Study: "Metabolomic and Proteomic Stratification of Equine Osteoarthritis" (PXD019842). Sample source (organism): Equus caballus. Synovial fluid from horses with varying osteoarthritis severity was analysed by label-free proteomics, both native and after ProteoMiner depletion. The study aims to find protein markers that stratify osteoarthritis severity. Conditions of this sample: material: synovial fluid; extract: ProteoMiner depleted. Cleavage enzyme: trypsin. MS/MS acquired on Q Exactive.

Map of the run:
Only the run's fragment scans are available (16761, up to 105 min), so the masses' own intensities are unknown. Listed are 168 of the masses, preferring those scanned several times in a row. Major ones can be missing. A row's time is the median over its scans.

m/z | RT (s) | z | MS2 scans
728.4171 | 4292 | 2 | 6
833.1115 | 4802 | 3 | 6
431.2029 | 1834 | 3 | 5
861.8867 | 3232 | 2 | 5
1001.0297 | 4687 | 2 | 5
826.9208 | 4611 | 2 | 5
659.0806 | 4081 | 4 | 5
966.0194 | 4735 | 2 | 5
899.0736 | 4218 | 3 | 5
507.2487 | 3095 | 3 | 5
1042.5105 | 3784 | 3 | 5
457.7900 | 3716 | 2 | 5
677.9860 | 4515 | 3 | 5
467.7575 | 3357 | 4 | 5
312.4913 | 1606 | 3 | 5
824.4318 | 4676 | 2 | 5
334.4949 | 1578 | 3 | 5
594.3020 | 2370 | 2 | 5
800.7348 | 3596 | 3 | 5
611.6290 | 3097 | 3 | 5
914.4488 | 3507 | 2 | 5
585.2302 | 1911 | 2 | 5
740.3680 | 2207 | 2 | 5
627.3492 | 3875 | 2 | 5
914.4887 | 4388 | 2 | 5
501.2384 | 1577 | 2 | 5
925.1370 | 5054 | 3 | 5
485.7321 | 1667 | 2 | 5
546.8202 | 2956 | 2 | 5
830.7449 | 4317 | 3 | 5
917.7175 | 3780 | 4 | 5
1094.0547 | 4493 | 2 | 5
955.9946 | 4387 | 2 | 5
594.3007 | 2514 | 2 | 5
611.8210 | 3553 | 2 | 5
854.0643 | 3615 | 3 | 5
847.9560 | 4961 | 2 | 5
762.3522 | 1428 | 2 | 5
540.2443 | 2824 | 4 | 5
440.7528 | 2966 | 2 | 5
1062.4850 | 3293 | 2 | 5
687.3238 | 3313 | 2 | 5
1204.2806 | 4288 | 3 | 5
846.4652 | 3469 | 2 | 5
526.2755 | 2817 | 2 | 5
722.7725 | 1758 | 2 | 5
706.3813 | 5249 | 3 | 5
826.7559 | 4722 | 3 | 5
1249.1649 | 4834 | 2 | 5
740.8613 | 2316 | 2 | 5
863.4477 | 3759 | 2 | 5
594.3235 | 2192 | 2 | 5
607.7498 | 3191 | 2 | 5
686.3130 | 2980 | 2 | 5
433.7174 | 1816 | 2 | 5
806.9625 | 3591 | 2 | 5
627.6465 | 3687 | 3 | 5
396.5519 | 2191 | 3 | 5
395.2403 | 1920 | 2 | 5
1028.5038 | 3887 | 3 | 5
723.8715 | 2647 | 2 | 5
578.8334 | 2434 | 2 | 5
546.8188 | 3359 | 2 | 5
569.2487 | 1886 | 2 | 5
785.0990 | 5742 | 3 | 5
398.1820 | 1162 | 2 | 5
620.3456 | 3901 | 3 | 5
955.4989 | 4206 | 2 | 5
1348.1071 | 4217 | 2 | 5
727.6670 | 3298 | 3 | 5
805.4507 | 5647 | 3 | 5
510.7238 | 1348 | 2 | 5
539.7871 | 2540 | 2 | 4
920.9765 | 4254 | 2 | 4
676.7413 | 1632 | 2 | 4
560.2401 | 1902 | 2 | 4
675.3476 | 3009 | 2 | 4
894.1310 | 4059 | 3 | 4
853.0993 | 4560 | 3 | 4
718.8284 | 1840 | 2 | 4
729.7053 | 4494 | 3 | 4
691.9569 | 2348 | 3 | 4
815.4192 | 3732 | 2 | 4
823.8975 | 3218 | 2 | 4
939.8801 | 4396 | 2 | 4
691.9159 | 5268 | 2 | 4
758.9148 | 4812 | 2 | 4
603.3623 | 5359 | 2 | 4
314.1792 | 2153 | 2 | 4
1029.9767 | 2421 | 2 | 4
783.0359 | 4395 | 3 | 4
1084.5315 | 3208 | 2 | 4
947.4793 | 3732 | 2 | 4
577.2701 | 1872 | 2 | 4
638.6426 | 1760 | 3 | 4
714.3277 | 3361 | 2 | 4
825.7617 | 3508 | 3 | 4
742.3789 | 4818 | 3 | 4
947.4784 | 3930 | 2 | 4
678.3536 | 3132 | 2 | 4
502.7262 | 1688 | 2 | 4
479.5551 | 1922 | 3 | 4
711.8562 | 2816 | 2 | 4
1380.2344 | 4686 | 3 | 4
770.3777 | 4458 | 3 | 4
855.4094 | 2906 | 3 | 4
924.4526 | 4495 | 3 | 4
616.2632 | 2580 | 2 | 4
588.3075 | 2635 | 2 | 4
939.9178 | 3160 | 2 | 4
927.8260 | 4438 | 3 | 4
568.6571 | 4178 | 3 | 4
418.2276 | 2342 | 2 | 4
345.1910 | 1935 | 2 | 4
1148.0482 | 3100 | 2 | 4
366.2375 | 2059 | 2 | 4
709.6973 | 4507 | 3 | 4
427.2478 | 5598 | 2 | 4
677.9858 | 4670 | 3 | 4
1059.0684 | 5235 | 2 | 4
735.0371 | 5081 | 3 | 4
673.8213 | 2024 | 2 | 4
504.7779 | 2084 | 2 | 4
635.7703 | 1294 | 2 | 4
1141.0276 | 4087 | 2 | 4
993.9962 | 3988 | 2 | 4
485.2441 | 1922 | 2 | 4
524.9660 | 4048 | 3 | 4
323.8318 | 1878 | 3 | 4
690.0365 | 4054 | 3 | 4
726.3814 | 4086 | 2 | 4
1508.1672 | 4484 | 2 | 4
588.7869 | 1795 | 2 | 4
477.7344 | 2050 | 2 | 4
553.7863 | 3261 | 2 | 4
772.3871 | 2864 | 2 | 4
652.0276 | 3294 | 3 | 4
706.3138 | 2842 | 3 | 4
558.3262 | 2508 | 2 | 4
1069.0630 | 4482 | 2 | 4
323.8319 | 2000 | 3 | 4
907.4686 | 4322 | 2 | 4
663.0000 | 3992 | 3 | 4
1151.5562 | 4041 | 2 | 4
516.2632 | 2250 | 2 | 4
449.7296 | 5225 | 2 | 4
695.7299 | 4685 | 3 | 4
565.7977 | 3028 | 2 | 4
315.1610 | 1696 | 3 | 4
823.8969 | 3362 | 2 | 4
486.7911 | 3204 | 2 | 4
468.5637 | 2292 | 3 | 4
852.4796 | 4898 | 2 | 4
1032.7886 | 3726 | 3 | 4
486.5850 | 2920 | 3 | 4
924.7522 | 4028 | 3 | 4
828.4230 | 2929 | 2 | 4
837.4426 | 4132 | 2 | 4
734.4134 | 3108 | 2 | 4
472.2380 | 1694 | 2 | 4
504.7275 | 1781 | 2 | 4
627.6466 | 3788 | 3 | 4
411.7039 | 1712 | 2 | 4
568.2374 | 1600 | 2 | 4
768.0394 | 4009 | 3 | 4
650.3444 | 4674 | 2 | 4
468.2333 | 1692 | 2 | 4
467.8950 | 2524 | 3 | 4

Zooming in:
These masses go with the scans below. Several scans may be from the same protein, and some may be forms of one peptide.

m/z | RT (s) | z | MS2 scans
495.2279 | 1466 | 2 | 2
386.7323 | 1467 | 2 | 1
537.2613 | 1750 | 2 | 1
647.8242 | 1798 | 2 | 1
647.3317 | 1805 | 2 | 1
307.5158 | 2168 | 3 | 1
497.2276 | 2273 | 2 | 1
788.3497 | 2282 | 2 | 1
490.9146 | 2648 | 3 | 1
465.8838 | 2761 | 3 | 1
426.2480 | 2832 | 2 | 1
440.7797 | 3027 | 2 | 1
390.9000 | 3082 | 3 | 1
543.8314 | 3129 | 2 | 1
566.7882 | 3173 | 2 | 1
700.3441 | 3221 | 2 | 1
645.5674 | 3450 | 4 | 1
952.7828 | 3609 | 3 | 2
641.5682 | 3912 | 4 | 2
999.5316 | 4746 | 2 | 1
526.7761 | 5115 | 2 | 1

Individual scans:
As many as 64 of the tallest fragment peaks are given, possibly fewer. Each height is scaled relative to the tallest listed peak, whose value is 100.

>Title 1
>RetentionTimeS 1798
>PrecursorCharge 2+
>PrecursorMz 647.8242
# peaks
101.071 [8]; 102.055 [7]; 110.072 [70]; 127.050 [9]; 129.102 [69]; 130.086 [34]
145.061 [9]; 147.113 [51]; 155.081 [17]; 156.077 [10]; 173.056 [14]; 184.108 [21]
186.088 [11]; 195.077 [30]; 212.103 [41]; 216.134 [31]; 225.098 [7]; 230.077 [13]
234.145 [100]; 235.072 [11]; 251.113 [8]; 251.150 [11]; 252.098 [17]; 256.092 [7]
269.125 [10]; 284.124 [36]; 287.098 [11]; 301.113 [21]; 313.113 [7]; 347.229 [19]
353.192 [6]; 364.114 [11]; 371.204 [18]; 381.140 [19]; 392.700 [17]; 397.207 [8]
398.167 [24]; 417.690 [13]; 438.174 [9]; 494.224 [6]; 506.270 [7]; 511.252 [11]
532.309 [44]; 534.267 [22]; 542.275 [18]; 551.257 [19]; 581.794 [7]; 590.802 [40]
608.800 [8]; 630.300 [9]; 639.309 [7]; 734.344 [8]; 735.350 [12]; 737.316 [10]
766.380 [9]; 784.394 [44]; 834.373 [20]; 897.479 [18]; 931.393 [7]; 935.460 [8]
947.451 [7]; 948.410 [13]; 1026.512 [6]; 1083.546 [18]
Sequence: NPGELHN[Deamidated]GQISK [0.98]
From: Complement component 4 binding protein alpha (C4BPA, A0A3Q2HVB6)
Labelled peaks: immonium Q 101.071; immonium E 102.055; immonium H 110.072; y1-H2O 129.102; y1-NH3 130.086; internal-N[Deamidated]G-CO 145.061; y1 147.113; internal-PG 155.081; internal-N[Deamidated]G 173.056; a2 184.108; internal-GQ 186.088; b2-NH3 195.077; b2 212.103; y2-H2O 216.134; y2 234.145; b3-H2O 251.113; internal-LH 251.150; b3-NH3 252.098; b3 269.125; internal-PGE 284.124; internal-N[Deamidated]GQ 301.113; y3 347.229; b4-NH3 381.140; y7++ 392.700; internal-PGEL 397.207; b4 398.167; internal-HN[Deamidated]GQ 438.174; b5-NH3 494.224; b5 511.252; y5 532.309; internal-PGELH 534.267; y10++ 542.275; y11-H2O++ 581.794; y11++ 590.802; b6-H2O 630.300; precursor-NH3++ 639.309; y7-H2O 766.380; y7 784.394; y8 897.479; b9-NH3 931.393; b9 948.410; y9 1026.512; y10 1083.546

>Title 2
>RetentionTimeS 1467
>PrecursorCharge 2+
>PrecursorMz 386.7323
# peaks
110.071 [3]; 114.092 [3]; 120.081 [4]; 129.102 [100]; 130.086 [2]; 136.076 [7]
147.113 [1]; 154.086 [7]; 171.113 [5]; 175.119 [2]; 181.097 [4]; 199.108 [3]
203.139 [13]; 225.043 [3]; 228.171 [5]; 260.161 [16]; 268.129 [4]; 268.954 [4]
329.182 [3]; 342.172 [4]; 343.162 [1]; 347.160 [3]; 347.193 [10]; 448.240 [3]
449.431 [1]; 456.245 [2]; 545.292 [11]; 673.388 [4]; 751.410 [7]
Sequence: KVPETAK [0.60] / VDQILGK [0.10]
The evidence is split between these peptides.
From: Titin (TTN, A0A5F5PKC5), if the peptide is right
Labelled peaks, taking the likeliest candidate: y1-H2O 129.102; y1-NH3 130.086; y1 147.113; b2 228.171; y4 448.240; y5 545.292

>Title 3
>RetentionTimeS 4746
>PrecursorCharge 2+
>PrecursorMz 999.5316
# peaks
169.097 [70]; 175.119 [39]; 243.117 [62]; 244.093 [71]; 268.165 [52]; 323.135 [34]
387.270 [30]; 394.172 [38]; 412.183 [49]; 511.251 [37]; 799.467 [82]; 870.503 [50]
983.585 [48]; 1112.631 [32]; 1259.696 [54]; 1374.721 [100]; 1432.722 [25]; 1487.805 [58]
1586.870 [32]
Sequence: ENPAVIDFELAPISDLVR [0.99]
From: Complement component C6 (C6, A0A5F5PZ48)
Labelled peaks: internal-PA 169.097; y1 175.119; b2 244.093; internal-PAV 268.165; b3-H2O 323.135; y3 387.270; b4-H2O 394.172; b4 412.183; b5 511.251; y7 799.467; y8 870.503; y9 983.585; y10 1112.631; y11 1259.696; y12 1374.721; y13 1487.805; y14 1586.870

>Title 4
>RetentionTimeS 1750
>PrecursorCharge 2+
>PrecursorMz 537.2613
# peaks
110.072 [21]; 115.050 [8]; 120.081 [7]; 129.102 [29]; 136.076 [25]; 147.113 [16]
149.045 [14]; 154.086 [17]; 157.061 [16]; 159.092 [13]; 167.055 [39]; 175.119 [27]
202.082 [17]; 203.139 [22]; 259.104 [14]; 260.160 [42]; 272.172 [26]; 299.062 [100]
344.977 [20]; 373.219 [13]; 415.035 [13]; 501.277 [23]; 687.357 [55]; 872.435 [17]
Sequence: SNGQWQTPR [0.99]
From: C3/C5 convertase (C2, A0A3Q2HC43)
Labelled peaks: immonium W 159.092; y1 175.119; b2 202.082; b3 259.104; y2 272.172; y3 373.219; y4 501.277; y5 687.357; y7 872.435

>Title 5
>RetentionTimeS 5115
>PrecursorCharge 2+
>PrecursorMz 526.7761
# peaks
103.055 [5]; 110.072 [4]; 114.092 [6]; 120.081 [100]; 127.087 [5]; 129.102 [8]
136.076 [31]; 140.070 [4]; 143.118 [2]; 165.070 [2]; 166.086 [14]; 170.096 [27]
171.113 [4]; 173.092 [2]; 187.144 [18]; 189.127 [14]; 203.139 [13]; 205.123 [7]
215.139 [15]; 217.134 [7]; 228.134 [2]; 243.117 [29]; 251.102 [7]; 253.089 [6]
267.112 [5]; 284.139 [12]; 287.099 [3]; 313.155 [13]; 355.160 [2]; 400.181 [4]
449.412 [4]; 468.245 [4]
Sequence: IGNDLLNFF [0.70]
From: Apolipoprotein A-II (APOA2, P83704), if the peptide is right
Labelled peaks: immonium F 120.081; a2 143.118; y1 166.086; b2 171.113; internal-GND 287.099; y2 313.155; b4 400.181

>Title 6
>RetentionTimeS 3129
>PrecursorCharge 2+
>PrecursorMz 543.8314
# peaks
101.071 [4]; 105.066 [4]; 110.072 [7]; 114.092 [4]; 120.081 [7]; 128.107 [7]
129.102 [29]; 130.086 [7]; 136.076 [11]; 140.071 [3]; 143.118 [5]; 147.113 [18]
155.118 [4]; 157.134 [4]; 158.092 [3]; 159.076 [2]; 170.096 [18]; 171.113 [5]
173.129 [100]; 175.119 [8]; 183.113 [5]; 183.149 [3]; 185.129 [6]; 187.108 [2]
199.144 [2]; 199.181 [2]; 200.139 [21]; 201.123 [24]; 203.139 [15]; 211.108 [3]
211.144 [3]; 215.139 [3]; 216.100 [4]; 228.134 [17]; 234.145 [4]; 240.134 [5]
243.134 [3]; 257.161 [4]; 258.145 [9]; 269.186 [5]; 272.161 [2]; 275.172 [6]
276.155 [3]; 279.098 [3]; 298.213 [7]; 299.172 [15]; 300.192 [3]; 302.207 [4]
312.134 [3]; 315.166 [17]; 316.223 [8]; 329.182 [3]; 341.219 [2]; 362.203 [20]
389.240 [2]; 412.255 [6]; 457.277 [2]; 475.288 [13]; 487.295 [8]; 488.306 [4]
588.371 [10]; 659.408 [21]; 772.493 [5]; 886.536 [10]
Sequence: SINIAILSQK [0.99]
From: Afamin (AFM, F7B3I5)
Labelled peaks: immonium Q 101.071; y1-H2O 129.102; y1-NH3 130.086; y1 147.113; internal-IA-CO 157.134; a2 173.129; b2-H2O 183.113; internal-IA 185.129; internal-IN-CO 200.139; b2 201.123; internal-SQ 216.100; internal-IN 228.134; y2-H2O 257.161; y2-NH3 258.145; y2 275.172; internal-IAI 298.213; internal-NIA 299.172; b3 315.166; internal-LSQ 329.182; internal-INI 341.219; y3 362.203; internal-INIA 412.255; y4-H2O 457.277; y4 475.288; y5 588.371; y6 659.408; y7 772.493; y8 886.536

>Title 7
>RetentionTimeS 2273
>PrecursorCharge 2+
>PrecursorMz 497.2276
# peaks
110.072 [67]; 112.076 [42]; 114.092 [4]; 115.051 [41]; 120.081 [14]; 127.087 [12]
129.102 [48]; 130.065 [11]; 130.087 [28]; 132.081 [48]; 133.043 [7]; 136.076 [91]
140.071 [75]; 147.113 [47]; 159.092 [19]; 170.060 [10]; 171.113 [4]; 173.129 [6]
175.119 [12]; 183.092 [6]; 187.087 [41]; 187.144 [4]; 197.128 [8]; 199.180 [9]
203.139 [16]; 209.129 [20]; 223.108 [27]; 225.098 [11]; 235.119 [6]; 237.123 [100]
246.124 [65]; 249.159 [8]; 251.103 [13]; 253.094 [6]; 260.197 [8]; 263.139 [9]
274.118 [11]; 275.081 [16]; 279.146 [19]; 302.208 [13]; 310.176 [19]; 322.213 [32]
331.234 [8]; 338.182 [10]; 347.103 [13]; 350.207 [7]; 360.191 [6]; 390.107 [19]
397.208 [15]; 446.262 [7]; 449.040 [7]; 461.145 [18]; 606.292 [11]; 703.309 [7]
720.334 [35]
Sequence: SWNC[Carbamidomethyl]DALK [0.99]
From: Immunoglobulin heavy constant mu (IGHM, H9GZQ9)
Labelled peaks: y1-H2O 129.102; y1-NH3 130.087; immonium C(cam) 133.043; y1 147.113; immonium W 159.092; a2 246.124; y2 260.197; b2 274.118; y3 331.234; internal-C[Carbamidomethyl]DA 347.103; internal-NC[Carbamidomethyl]D 390.107; y4 446.262; internal-NC[Carbamidomethyl]DA 461.145; y5 606.292; y6-NH3 703.309; y6 720.334

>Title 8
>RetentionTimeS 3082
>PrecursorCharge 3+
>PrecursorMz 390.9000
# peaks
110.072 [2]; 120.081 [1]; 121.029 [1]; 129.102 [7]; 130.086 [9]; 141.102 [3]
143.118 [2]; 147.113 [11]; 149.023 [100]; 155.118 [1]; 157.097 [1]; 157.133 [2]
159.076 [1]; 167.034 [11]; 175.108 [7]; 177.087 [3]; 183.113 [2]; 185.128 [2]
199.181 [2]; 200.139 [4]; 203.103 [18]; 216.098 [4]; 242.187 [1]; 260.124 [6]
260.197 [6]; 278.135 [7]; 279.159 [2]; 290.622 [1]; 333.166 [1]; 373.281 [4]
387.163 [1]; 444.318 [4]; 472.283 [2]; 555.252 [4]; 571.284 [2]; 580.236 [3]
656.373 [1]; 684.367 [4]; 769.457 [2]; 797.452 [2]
Sequence: NLDRDIALLK [0.99]
From: Prothrombin (F2, F7BFJ1)
Labelled peaks: y1-H2O 129.102; y1-NH3 130.086; y1 147.113; a2 200.139; y2-H2O 242.187; y2 260.197; y3 373.281; y4 444.318; y8++ 472.283

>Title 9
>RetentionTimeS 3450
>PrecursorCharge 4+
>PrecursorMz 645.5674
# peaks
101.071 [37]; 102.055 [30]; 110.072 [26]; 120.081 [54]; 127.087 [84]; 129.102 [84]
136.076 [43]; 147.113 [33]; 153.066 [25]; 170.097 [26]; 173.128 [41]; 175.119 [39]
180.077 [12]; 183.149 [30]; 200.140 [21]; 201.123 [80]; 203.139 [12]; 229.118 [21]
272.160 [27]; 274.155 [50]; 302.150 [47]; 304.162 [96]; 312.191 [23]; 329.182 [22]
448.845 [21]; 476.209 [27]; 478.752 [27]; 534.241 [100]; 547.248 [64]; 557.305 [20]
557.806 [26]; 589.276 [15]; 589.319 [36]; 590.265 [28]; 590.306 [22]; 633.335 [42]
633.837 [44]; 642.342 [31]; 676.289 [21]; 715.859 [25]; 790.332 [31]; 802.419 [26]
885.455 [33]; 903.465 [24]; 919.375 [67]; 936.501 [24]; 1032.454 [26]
Sequence: SLDHHIVTPLTSM[Oxidation]VIENEAGDER [0.90] / SLDHHIVTP[Oxidation]LTSMVIENEAGDER [0.05]
Too few site-determining ions to place the modification firmly.
From: Inter-alpha-trypsin inhibitor heavy chain 2 (ITIH2, F7DAF6)
Labelled peaks, taking the likeliest candidate: immonium E 102.055; immonium H 110.072; a2 173.128; y1 175.119; b2 201.123; internal-LD 229.118; y2 304.162; internal-TPL 312.191; y4 476.209; y5 547.248; b10++ 557.305; b10++ isotope 557.806; b5 590.265; b12-H2O++ 642.342; y6 676.289; b13-H2O++ 715.859; y7 790.332; b7 802.419; b8-H2O 885.455; b8 903.465; y8 919.375; y9 1032.454

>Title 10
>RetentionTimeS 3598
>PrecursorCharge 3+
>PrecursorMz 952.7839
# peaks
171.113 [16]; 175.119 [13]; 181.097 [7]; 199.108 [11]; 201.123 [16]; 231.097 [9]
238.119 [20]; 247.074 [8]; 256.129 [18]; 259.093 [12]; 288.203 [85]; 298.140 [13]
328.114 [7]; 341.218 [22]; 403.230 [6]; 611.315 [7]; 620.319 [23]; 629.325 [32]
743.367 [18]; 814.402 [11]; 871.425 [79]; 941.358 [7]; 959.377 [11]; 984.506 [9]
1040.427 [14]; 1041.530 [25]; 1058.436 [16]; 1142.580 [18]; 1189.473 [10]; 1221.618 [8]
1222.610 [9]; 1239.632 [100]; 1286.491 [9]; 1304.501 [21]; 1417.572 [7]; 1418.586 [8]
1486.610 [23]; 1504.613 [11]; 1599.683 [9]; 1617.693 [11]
Sequence: EESSSGSSHAVMDISLPTGIGANPEDLR [0.99]
From: Complement C5 (C5, A0A9L0RMF3)
Labelled peaks: internal-AV 171.113; y1 175.119; internal-PT-H2O 181.097; internal-PT 199.108; internal-IS 201.123; a2 231.097; internal-PTG-H2O 238.119; internal-MD 247.074; internal-PTG 256.129; b2 259.093; y2 288.203; b3-H2O 328.114; y3 403.230; y5-H2O 611.315; y12++ 620.319; y5 629.325; y6 743.367; y7 814.402; y8 871.425; b10-H2O 941.358; b10 959.377; y9 984.506; b11-H2O 1040.427; y10 1041.530; b11 1058.436; y11 1142.580; b12 1189.473; y12-H2O 1221.618; y12-NH3 1222.610; y12 1239.632; b13-H2O 1286.491; b13 1304.501; b14 1417.572; b14 isotope 1418.586; b15-H2O 1486.610; b15 1504.613; b16-H2O 1599.683; b16 1617.693

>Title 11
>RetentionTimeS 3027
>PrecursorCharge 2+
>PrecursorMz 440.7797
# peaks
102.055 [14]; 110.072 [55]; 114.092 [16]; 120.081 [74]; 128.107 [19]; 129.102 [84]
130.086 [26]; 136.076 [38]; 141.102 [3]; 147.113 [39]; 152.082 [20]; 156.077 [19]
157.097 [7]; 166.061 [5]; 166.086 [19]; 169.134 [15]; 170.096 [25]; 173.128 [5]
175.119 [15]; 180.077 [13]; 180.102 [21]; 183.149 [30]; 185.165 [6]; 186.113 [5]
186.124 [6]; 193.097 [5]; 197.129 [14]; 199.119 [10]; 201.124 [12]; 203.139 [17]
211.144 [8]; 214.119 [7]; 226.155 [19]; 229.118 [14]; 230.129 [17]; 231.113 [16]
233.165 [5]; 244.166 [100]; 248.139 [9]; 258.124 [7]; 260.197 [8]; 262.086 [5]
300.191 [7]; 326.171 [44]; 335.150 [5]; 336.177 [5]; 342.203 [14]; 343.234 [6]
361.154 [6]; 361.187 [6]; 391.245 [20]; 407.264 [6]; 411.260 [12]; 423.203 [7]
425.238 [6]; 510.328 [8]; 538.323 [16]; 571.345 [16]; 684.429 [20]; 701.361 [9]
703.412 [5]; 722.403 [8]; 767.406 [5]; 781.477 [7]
Sequence: VPLDLVPK [0.99]
From: Complement C5 (C5, A0A9L0RMF3)
Labelled peaks: y1-H2O 129.102; y1-NH3 130.086; y1 147.113; a2 169.134; b2 197.129; y2-H2O 226.155; y2 244.166; internal-PLD 326.171; internal-LDL 342.203; y3 343.234; y7++ 391.245; b4 425.238; a5 510.328; b5 538.323; y5 571.345; y6 684.429; y7 781.477

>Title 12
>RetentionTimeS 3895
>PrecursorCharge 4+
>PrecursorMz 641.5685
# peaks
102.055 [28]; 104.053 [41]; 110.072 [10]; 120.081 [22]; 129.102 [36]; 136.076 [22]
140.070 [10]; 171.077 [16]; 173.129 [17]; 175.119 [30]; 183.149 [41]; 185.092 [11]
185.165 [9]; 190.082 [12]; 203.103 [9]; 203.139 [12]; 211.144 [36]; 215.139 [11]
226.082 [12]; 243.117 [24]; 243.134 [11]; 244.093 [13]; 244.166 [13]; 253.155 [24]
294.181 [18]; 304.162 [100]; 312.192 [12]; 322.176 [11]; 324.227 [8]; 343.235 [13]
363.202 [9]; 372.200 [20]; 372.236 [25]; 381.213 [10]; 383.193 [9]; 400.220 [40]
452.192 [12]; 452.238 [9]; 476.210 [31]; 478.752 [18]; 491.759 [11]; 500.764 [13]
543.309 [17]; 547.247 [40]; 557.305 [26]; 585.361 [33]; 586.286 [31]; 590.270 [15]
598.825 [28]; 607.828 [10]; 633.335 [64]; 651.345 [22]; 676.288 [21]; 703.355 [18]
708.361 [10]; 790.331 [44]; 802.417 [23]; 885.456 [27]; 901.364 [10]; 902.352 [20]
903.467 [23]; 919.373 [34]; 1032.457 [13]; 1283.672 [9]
Against scan 9, the neutral mass is about 16.00 Da lighter. The peaks in common include that scan's y1, y2, y4, y5, y6, y7, y8 and y9.
Sequence: SLDHHIVTPLTSMVIENEAGDER [0.99]
From: Inter-alpha-trypsin inhibitor heavy chain 2 (ITIH2, F7DAF6)
Labelled peaks: immonium E 102.055; immonium M 104.053; immonium H 110.072; a2 173.129; y1 175.119; internal-PL-CO 183.149; internal-PL 211.144; internal-LT 215.139; internal-EN-H2O 226.082; internal-IE 243.134; internal-EN 244.093; internal-TPL-H2O 294.181; y2 304.162; internal-TPL 312.192; b8++ 452.238; y4 476.210; b9-H2O++ 491.759; b9++ 500.764; y5 547.247; b10++ 557.305; b5 590.270; b11-H2O++ 598.825; b11++ 607.828; b12++ 651.345; y6 676.288; b6 703.355; y7 790.331; b7 802.417; b8-H2O 885.456; y8-H2O 901.364; y8-NH3 902.352; b8 903.467; y8 919.373; y9 1032.457; b12-H2O 1283.672

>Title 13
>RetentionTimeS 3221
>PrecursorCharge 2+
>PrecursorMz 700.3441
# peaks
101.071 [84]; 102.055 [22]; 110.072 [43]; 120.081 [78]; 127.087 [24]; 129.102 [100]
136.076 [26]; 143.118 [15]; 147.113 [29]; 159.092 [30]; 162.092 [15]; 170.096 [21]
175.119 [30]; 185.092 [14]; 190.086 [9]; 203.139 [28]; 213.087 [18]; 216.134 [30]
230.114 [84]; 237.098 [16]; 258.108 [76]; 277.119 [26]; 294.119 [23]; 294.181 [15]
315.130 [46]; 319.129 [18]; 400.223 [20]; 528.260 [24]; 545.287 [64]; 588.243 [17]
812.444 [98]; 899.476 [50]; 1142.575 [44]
Sequence: [Carbamidomethyl]-AEGWSPAVPC[Carbamidomethyl]LR [0.55] / AE[Carbamidomethyl]GWSPAVPC[Carbamidomethyl]LR [0.15]
Too few site-determining ions to place the modification firmly.
From: Complement factor H (CFH, F7E3H8), if the peptide is right
Labelled peaks, taking the likeliest candidate: a1 101.071; immonium E 102.055; immonium W 159.092; y1 175.119; internal-SP 185.092; a2 230.114; b2 258.108; b3 315.130; y4-NH3 528.260; y4 545.287; b5 588.243; y7 812.444; y8 899.476; y10 1142.575

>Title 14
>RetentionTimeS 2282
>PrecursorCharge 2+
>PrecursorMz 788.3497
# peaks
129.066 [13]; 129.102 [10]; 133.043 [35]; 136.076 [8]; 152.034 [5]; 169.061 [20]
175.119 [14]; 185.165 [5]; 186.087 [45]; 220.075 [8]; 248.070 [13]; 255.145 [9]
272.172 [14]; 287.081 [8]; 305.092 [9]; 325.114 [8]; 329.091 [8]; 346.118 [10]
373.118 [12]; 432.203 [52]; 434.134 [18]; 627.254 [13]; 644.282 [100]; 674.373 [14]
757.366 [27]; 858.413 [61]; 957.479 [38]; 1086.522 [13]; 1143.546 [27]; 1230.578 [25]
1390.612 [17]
Sequence: GQC[Carbamidomethyl]SGEVTLPDC[Carbamidomethyl]PR [0.99]
From: Afamin (AFM, F7B3I5)
Labelled peaks: immonium C(cam) 133.043; b2-NH3 169.061; y1 175.119; b2 186.087; internal-C[Carbamidomethyl]S-CO 220.075; internal-C[Carbamidomethyl]S 248.070; y2-NH3 255.145; y2 272.172; internal-C[Carbamidomethyl]SG-H2O 287.081; internal-C[Carbamidomethyl]SG 305.092; b3-NH3 329.091; b3 346.118; internal-PDC[Carbamidomethyl] 373.118; y3 432.203; internal-C[Carbamidomethyl]SGE 434.134; y5-NH3 627.254; y5 644.282; y6 757.366; y7 858.413; y8 957.479; y9 1086.522; y10 1143.546; y11 1230.578; y12 1390.612

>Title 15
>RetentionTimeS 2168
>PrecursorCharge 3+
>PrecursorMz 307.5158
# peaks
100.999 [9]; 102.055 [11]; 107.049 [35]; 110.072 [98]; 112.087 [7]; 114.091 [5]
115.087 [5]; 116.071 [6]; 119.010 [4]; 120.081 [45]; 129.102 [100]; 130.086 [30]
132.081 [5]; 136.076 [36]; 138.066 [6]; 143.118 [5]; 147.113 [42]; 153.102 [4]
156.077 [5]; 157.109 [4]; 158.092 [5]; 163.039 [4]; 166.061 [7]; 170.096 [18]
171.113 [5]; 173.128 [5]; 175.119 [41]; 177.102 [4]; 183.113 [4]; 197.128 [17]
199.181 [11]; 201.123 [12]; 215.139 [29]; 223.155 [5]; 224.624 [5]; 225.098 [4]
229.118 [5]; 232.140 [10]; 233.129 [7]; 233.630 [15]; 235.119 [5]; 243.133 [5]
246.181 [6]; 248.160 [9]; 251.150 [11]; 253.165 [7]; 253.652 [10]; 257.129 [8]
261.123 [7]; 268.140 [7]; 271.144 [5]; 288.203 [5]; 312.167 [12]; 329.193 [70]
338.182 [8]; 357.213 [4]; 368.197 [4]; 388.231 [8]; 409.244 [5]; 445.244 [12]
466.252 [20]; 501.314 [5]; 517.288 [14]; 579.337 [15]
Sequence: VEILHPGR [0.99]
From: Complement component C6 (C6, A0A5F5PZ48)
Labelled peaks: immonium E 102.055; immonium H 110.072; immonium R-NH3 112.087; y1-H2O 157.109; y1-NH3 158.092; y1 175.119; a2 201.123; b2 229.118; y2 232.140; y4++ 233.630; y3-NH3 312.167; y3 329.193; y4 466.252; y5 579.337

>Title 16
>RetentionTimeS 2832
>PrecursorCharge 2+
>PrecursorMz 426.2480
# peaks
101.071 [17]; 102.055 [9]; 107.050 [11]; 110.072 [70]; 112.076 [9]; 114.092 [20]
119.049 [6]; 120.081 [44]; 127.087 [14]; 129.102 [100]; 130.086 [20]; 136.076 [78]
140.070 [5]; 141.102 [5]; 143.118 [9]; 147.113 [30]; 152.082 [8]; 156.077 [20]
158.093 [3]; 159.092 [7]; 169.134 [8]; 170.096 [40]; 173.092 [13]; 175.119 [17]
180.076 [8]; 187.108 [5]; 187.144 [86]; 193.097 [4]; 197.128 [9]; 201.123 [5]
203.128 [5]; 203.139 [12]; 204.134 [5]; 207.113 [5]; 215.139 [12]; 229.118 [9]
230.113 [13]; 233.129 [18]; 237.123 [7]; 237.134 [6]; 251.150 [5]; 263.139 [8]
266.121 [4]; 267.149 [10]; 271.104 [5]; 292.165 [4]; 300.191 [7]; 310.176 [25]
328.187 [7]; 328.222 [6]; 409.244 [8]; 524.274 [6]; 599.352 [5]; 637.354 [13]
Sequence: TLLDVYK [0.98]
From: Complement C5 (C5, A0A9L0RMF3)
Labelled peaks: y1-H2O 129.102; y1-NH3 130.086; immonium Y 136.076; y1 147.113; a2 187.144; b2-H2O 197.128; b2 215.139; y2-H2O 292.165; y2 310.176; internal-LDV 328.187; b3 328.222; y3 409.244; y4 524.274; y5 637.354

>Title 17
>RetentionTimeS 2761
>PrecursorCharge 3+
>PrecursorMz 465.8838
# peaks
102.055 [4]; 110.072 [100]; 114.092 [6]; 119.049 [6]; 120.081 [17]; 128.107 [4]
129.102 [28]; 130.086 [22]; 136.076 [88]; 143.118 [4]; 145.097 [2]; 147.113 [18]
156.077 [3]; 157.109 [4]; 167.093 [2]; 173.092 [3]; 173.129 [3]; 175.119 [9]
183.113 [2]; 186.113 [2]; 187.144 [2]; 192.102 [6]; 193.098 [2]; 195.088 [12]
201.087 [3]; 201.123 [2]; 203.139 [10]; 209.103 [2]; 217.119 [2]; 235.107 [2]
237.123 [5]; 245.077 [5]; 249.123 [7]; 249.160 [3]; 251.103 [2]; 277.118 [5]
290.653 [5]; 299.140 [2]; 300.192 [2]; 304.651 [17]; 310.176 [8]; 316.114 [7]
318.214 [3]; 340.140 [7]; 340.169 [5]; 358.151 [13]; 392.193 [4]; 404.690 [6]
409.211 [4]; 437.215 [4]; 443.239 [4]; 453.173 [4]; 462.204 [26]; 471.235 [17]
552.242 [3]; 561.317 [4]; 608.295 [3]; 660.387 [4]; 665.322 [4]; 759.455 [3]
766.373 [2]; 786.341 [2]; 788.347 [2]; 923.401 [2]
Sequence: HGYLHAEDYYK [0.99]
From: Complement factor H (CFH, F7E3H8)
Labelled peaks: immonium E 102.055; immonium H 110.072; y1-H2O 129.102; y1-NH3 130.086; immonium Y 136.076; y1 147.113; a2 167.093; internal-AE-CO 173.092; b2 195.088; internal-AE 201.087; internal-HA 209.103; y3++ 237.123; internal-ED 245.077; b5++ 304.651; y2 310.176; internal-AED 316.114; b3-H2O 340.140; b6++ 340.169; b3 358.151; b7++ 404.690; a4 443.239; internal-HAED 453.173; b8++ 462.204; b4 471.235; b5 608.295; y6 788.347; b8 923.401

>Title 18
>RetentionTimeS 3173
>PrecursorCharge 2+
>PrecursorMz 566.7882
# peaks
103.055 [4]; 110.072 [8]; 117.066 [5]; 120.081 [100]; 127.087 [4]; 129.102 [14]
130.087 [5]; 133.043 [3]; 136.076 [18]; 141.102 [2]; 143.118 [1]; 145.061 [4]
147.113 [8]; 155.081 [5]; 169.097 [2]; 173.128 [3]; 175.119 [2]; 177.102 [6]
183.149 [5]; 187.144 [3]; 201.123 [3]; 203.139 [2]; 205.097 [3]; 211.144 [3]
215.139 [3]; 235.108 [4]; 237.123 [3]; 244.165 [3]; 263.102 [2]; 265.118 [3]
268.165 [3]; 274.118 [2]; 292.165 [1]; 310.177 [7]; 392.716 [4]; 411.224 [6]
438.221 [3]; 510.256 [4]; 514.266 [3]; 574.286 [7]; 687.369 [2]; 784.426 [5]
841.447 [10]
Sequence: SGFGPLYTYK [0.99]
From: Complement component 4 binding protein alpha (C4BPA, A0A3Q2HVB6)
Labelled peaks: a2 117.066; immonium F 120.081; internal-GP-CO 127.087; y1-H2O 129.102; y1-NH3 130.087; immonium Y 136.076; b2 145.061; y1 147.113; internal-GP 155.081; internal-GF-CO 177.102; internal-PL-CO 183.149; internal-GF 205.097; internal-PL 211.144; internal-YT-CO 237.123; internal-YT 265.118; internal-GPL 268.165; b3-H2O 274.118; y2-H2O 292.165; y2 310.177; y6++ 392.716; y3 411.224; y9-H2O++ 514.266; y4 574.286; y5 687.369; y6 784.426; y7 841.447

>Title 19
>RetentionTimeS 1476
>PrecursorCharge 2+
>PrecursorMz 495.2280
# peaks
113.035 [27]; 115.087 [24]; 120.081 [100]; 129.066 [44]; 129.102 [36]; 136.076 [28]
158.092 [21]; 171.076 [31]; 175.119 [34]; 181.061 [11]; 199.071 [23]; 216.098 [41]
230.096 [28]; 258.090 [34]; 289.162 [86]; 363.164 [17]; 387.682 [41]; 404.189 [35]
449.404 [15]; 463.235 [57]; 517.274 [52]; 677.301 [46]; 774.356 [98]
Sequence: TNPC[Carbamidomethyl]LN[Deamidated]GGR [0.99]
From: Coagulation factor XII (F12, F7DGR1)
Labelled peaks: y1-NH3 158.092; y1 175.119; b2-NH3 199.071; b2 216.098; internal-PC[Carbamidomethyl]-CO 230.096; internal-PC[Carbamidomethyl] 258.090; y3 289.162; y7++ 387.682; y4 404.189; y5 517.274; y6 677.301; y7 774.356

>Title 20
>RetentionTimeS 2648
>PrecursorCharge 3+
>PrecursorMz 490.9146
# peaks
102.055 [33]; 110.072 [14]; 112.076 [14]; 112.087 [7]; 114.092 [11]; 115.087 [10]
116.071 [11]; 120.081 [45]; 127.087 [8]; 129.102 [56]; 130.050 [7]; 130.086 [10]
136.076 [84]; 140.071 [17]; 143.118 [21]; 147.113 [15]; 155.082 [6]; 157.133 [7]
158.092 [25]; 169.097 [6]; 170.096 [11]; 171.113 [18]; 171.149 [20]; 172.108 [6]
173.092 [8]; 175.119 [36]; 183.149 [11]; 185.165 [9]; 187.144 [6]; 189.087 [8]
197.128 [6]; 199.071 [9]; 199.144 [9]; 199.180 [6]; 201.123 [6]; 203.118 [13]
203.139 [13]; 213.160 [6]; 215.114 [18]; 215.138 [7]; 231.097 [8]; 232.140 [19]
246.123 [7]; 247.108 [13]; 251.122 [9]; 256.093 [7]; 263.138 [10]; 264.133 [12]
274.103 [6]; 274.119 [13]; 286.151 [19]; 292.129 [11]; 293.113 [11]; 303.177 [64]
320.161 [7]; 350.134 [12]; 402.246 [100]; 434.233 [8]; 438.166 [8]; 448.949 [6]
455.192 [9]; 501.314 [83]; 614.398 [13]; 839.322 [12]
Sequence: QYYEGSEIVVAGR [0.99]
From: Inter-alpha-trypsin inhibitor heavy chain H1 (ITIH1, A0A9L0S1S1)
Labelled peaks: immonium E 102.055; immonium R-NH3 112.087; immonium Y 136.076; internal-VA-CO 143.118; y1-NH3 158.092; internal-VA 171.113; internal-VV-CO 171.149; y1 175.119; internal-IV-CO 185.165; internal-VV 199.144; internal-IV 213.160; y2-NH3 215.114; y2 232.140; internal-EGS-H2O 256.093; a2 264.133; internal-EGS 274.103; b2-H2O 274.119; y3-NH3 286.151; b2 292.129; internal-YE 293.113; y3 303.177; internal-YEG 350.134; y4 402.246; b3-NH3 438.166; b3 455.192; y5 501.314; y6 614.398; b7-H2O 839.322

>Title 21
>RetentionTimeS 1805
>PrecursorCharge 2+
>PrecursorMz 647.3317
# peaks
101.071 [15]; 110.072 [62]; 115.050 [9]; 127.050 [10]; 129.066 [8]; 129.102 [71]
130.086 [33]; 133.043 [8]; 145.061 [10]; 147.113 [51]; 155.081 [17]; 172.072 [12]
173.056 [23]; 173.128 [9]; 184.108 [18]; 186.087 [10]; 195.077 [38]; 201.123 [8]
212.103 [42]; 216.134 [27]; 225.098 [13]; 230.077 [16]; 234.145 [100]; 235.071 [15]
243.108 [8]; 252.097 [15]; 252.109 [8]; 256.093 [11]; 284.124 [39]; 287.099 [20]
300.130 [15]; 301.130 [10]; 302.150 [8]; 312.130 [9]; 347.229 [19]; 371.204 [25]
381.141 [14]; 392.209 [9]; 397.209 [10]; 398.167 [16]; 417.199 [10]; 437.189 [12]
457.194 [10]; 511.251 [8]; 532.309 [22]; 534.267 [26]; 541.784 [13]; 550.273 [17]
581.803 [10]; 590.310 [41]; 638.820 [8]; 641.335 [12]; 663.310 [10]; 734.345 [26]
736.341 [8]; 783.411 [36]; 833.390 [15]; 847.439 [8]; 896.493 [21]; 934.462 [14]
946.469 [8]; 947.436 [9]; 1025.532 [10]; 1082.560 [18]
Against scan 1, this peptide measures about 0.99 Da lighter. Recurring here: scan 1's b2, b4, b5, y1, y2, y3 and y5. Moved by the same mass, divided by the ion's charge: that scan's b9 to 947.436, y7 to 783.411, y7++ to 392.209, y8 to 896.493, y9 to 1025.532.
Sequence: NPGELHNGQISK [0.99]
From: Complement component 4 binding protein alpha (C4BPA, A0A3Q2HVB6)
Labelled peaks: immonium Q 101.071; immonium H 110.072; y1-H2O 129.102; y1-NH3 130.086; y1 147.113; internal-PG 155.081; internal-NG 172.072; internal-IS-CO 173.128; a2 184.108; internal-GQ 186.087; b2-NH3 195.077; internal-IS 201.123; b2 212.103; y2-H2O 216.134; y2 234.145; b3-NH3 252.097; internal-HN 252.109; internal-PGE 284.124; internal-NGQ 300.130; y3 347.229; b4-NH3 381.141; y7++ 392.209; internal-PGEL 397.209; b4 398.167; internal-HNGQ 437.189; b5 511.251; y5 532.309; y10++ 541.784; y11++ 590.310; precursor-NH3++ 638.820; y7 783.411; y8 896.493; b9 947.436; y9 1025.532; y10 1082.560
Probably mixed in: DGGGASLAEYHSK (2+, m/z 646.30): b2 173.056; b3 230.077; b4 287.099; y3 371.204; y4 534.267; y5 663.310; y6 734.345; y8 934.462

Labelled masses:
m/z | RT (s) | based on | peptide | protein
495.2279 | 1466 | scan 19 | TNPC[Carbamidomethyl]LN[Deamidated]GGR | F12
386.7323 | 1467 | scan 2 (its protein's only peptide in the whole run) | KVPETAK (uncertain) | TTN, if the peptide is right (rests on one peptide)
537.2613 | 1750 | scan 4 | SNGQWQTPR | C3/C5 convertase (A0A3Q2HC43)
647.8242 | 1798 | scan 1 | NPGELHN[Deamidated]GQISK | C4BPA
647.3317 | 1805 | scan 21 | NPGELHNGQISK | C4BPA
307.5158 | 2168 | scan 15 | VEILHPGR | Complement component C6 (A0A5F5PZ48)
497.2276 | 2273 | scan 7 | SWNC[Carbamidomethyl]DALK | IGHM
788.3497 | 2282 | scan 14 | GQC[Carbamidomethyl]SGEVTLPDC[Carbamidomethyl]PR | AFM
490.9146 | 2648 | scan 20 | QYYEGSEIVVAGR | ITIH1
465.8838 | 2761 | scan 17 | HGYLHAEDYYK | CFH
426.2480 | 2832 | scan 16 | TLLDVYK | Complement C5 (A0A9L0RMF3)
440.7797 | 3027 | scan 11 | VPLDLVPK | Complement C5 (A0A9L0RMF3)
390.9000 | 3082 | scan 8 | NLDRDIALLK | Prothrombin (F7BFJ1)
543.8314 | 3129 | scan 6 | SINIAILSQK | AFM
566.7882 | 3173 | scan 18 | SGFGPLYTYK | C4BPA
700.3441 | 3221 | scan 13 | [Carbamidomethyl]-AEGWSPAVPC[Carbamidomethyl]LR (uncertain) | CFH, if the peptide is right
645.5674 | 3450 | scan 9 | SLDHHIVTPLTSM[Oxidation]VIENEAGDER (site uncertain) | ITIH2
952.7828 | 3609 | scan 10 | EESSSGSSHAVMDISLPTGIGANPEDLR | Complement C5 (A0A9L0RMF3)
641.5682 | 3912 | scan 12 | SLDHHIVTPLTSMVIENEAGDER | ITIH2
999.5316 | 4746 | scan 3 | ENPAVIDFELAPISDLVR | Complement component C6 (A0A5F5PZ48)
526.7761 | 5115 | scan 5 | IGNDLLNFF (uncertain) | APOA2, if the peptide is right

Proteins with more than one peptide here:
- Scans 1, 18 and 21: 2 peptides of Complement component 4 binding protein alpha (C4BPA, A0A3Q2HVB6). These scans cover residues 233-244 and 369-378 of its 714 residues.
- Scans 3 and 15: 2 peptides of Complement component C6 (C6, A0A5F5PZ48). These scans cover residues 498-515 and 944-951 of its 954 residues.
- Scans 6 and 14: 2 peptides of Afamin (AFM, F7B3I5). These scans cover residues 75-88 and 237-246 of its 604 residues.
- Scans 10, 11 and 16: 3 peptides of Complement C5 (C5, A0A9L0RMF3). These scans cover residues 963-970, 1413-1440 and 1580-1586 of its 1679 residues.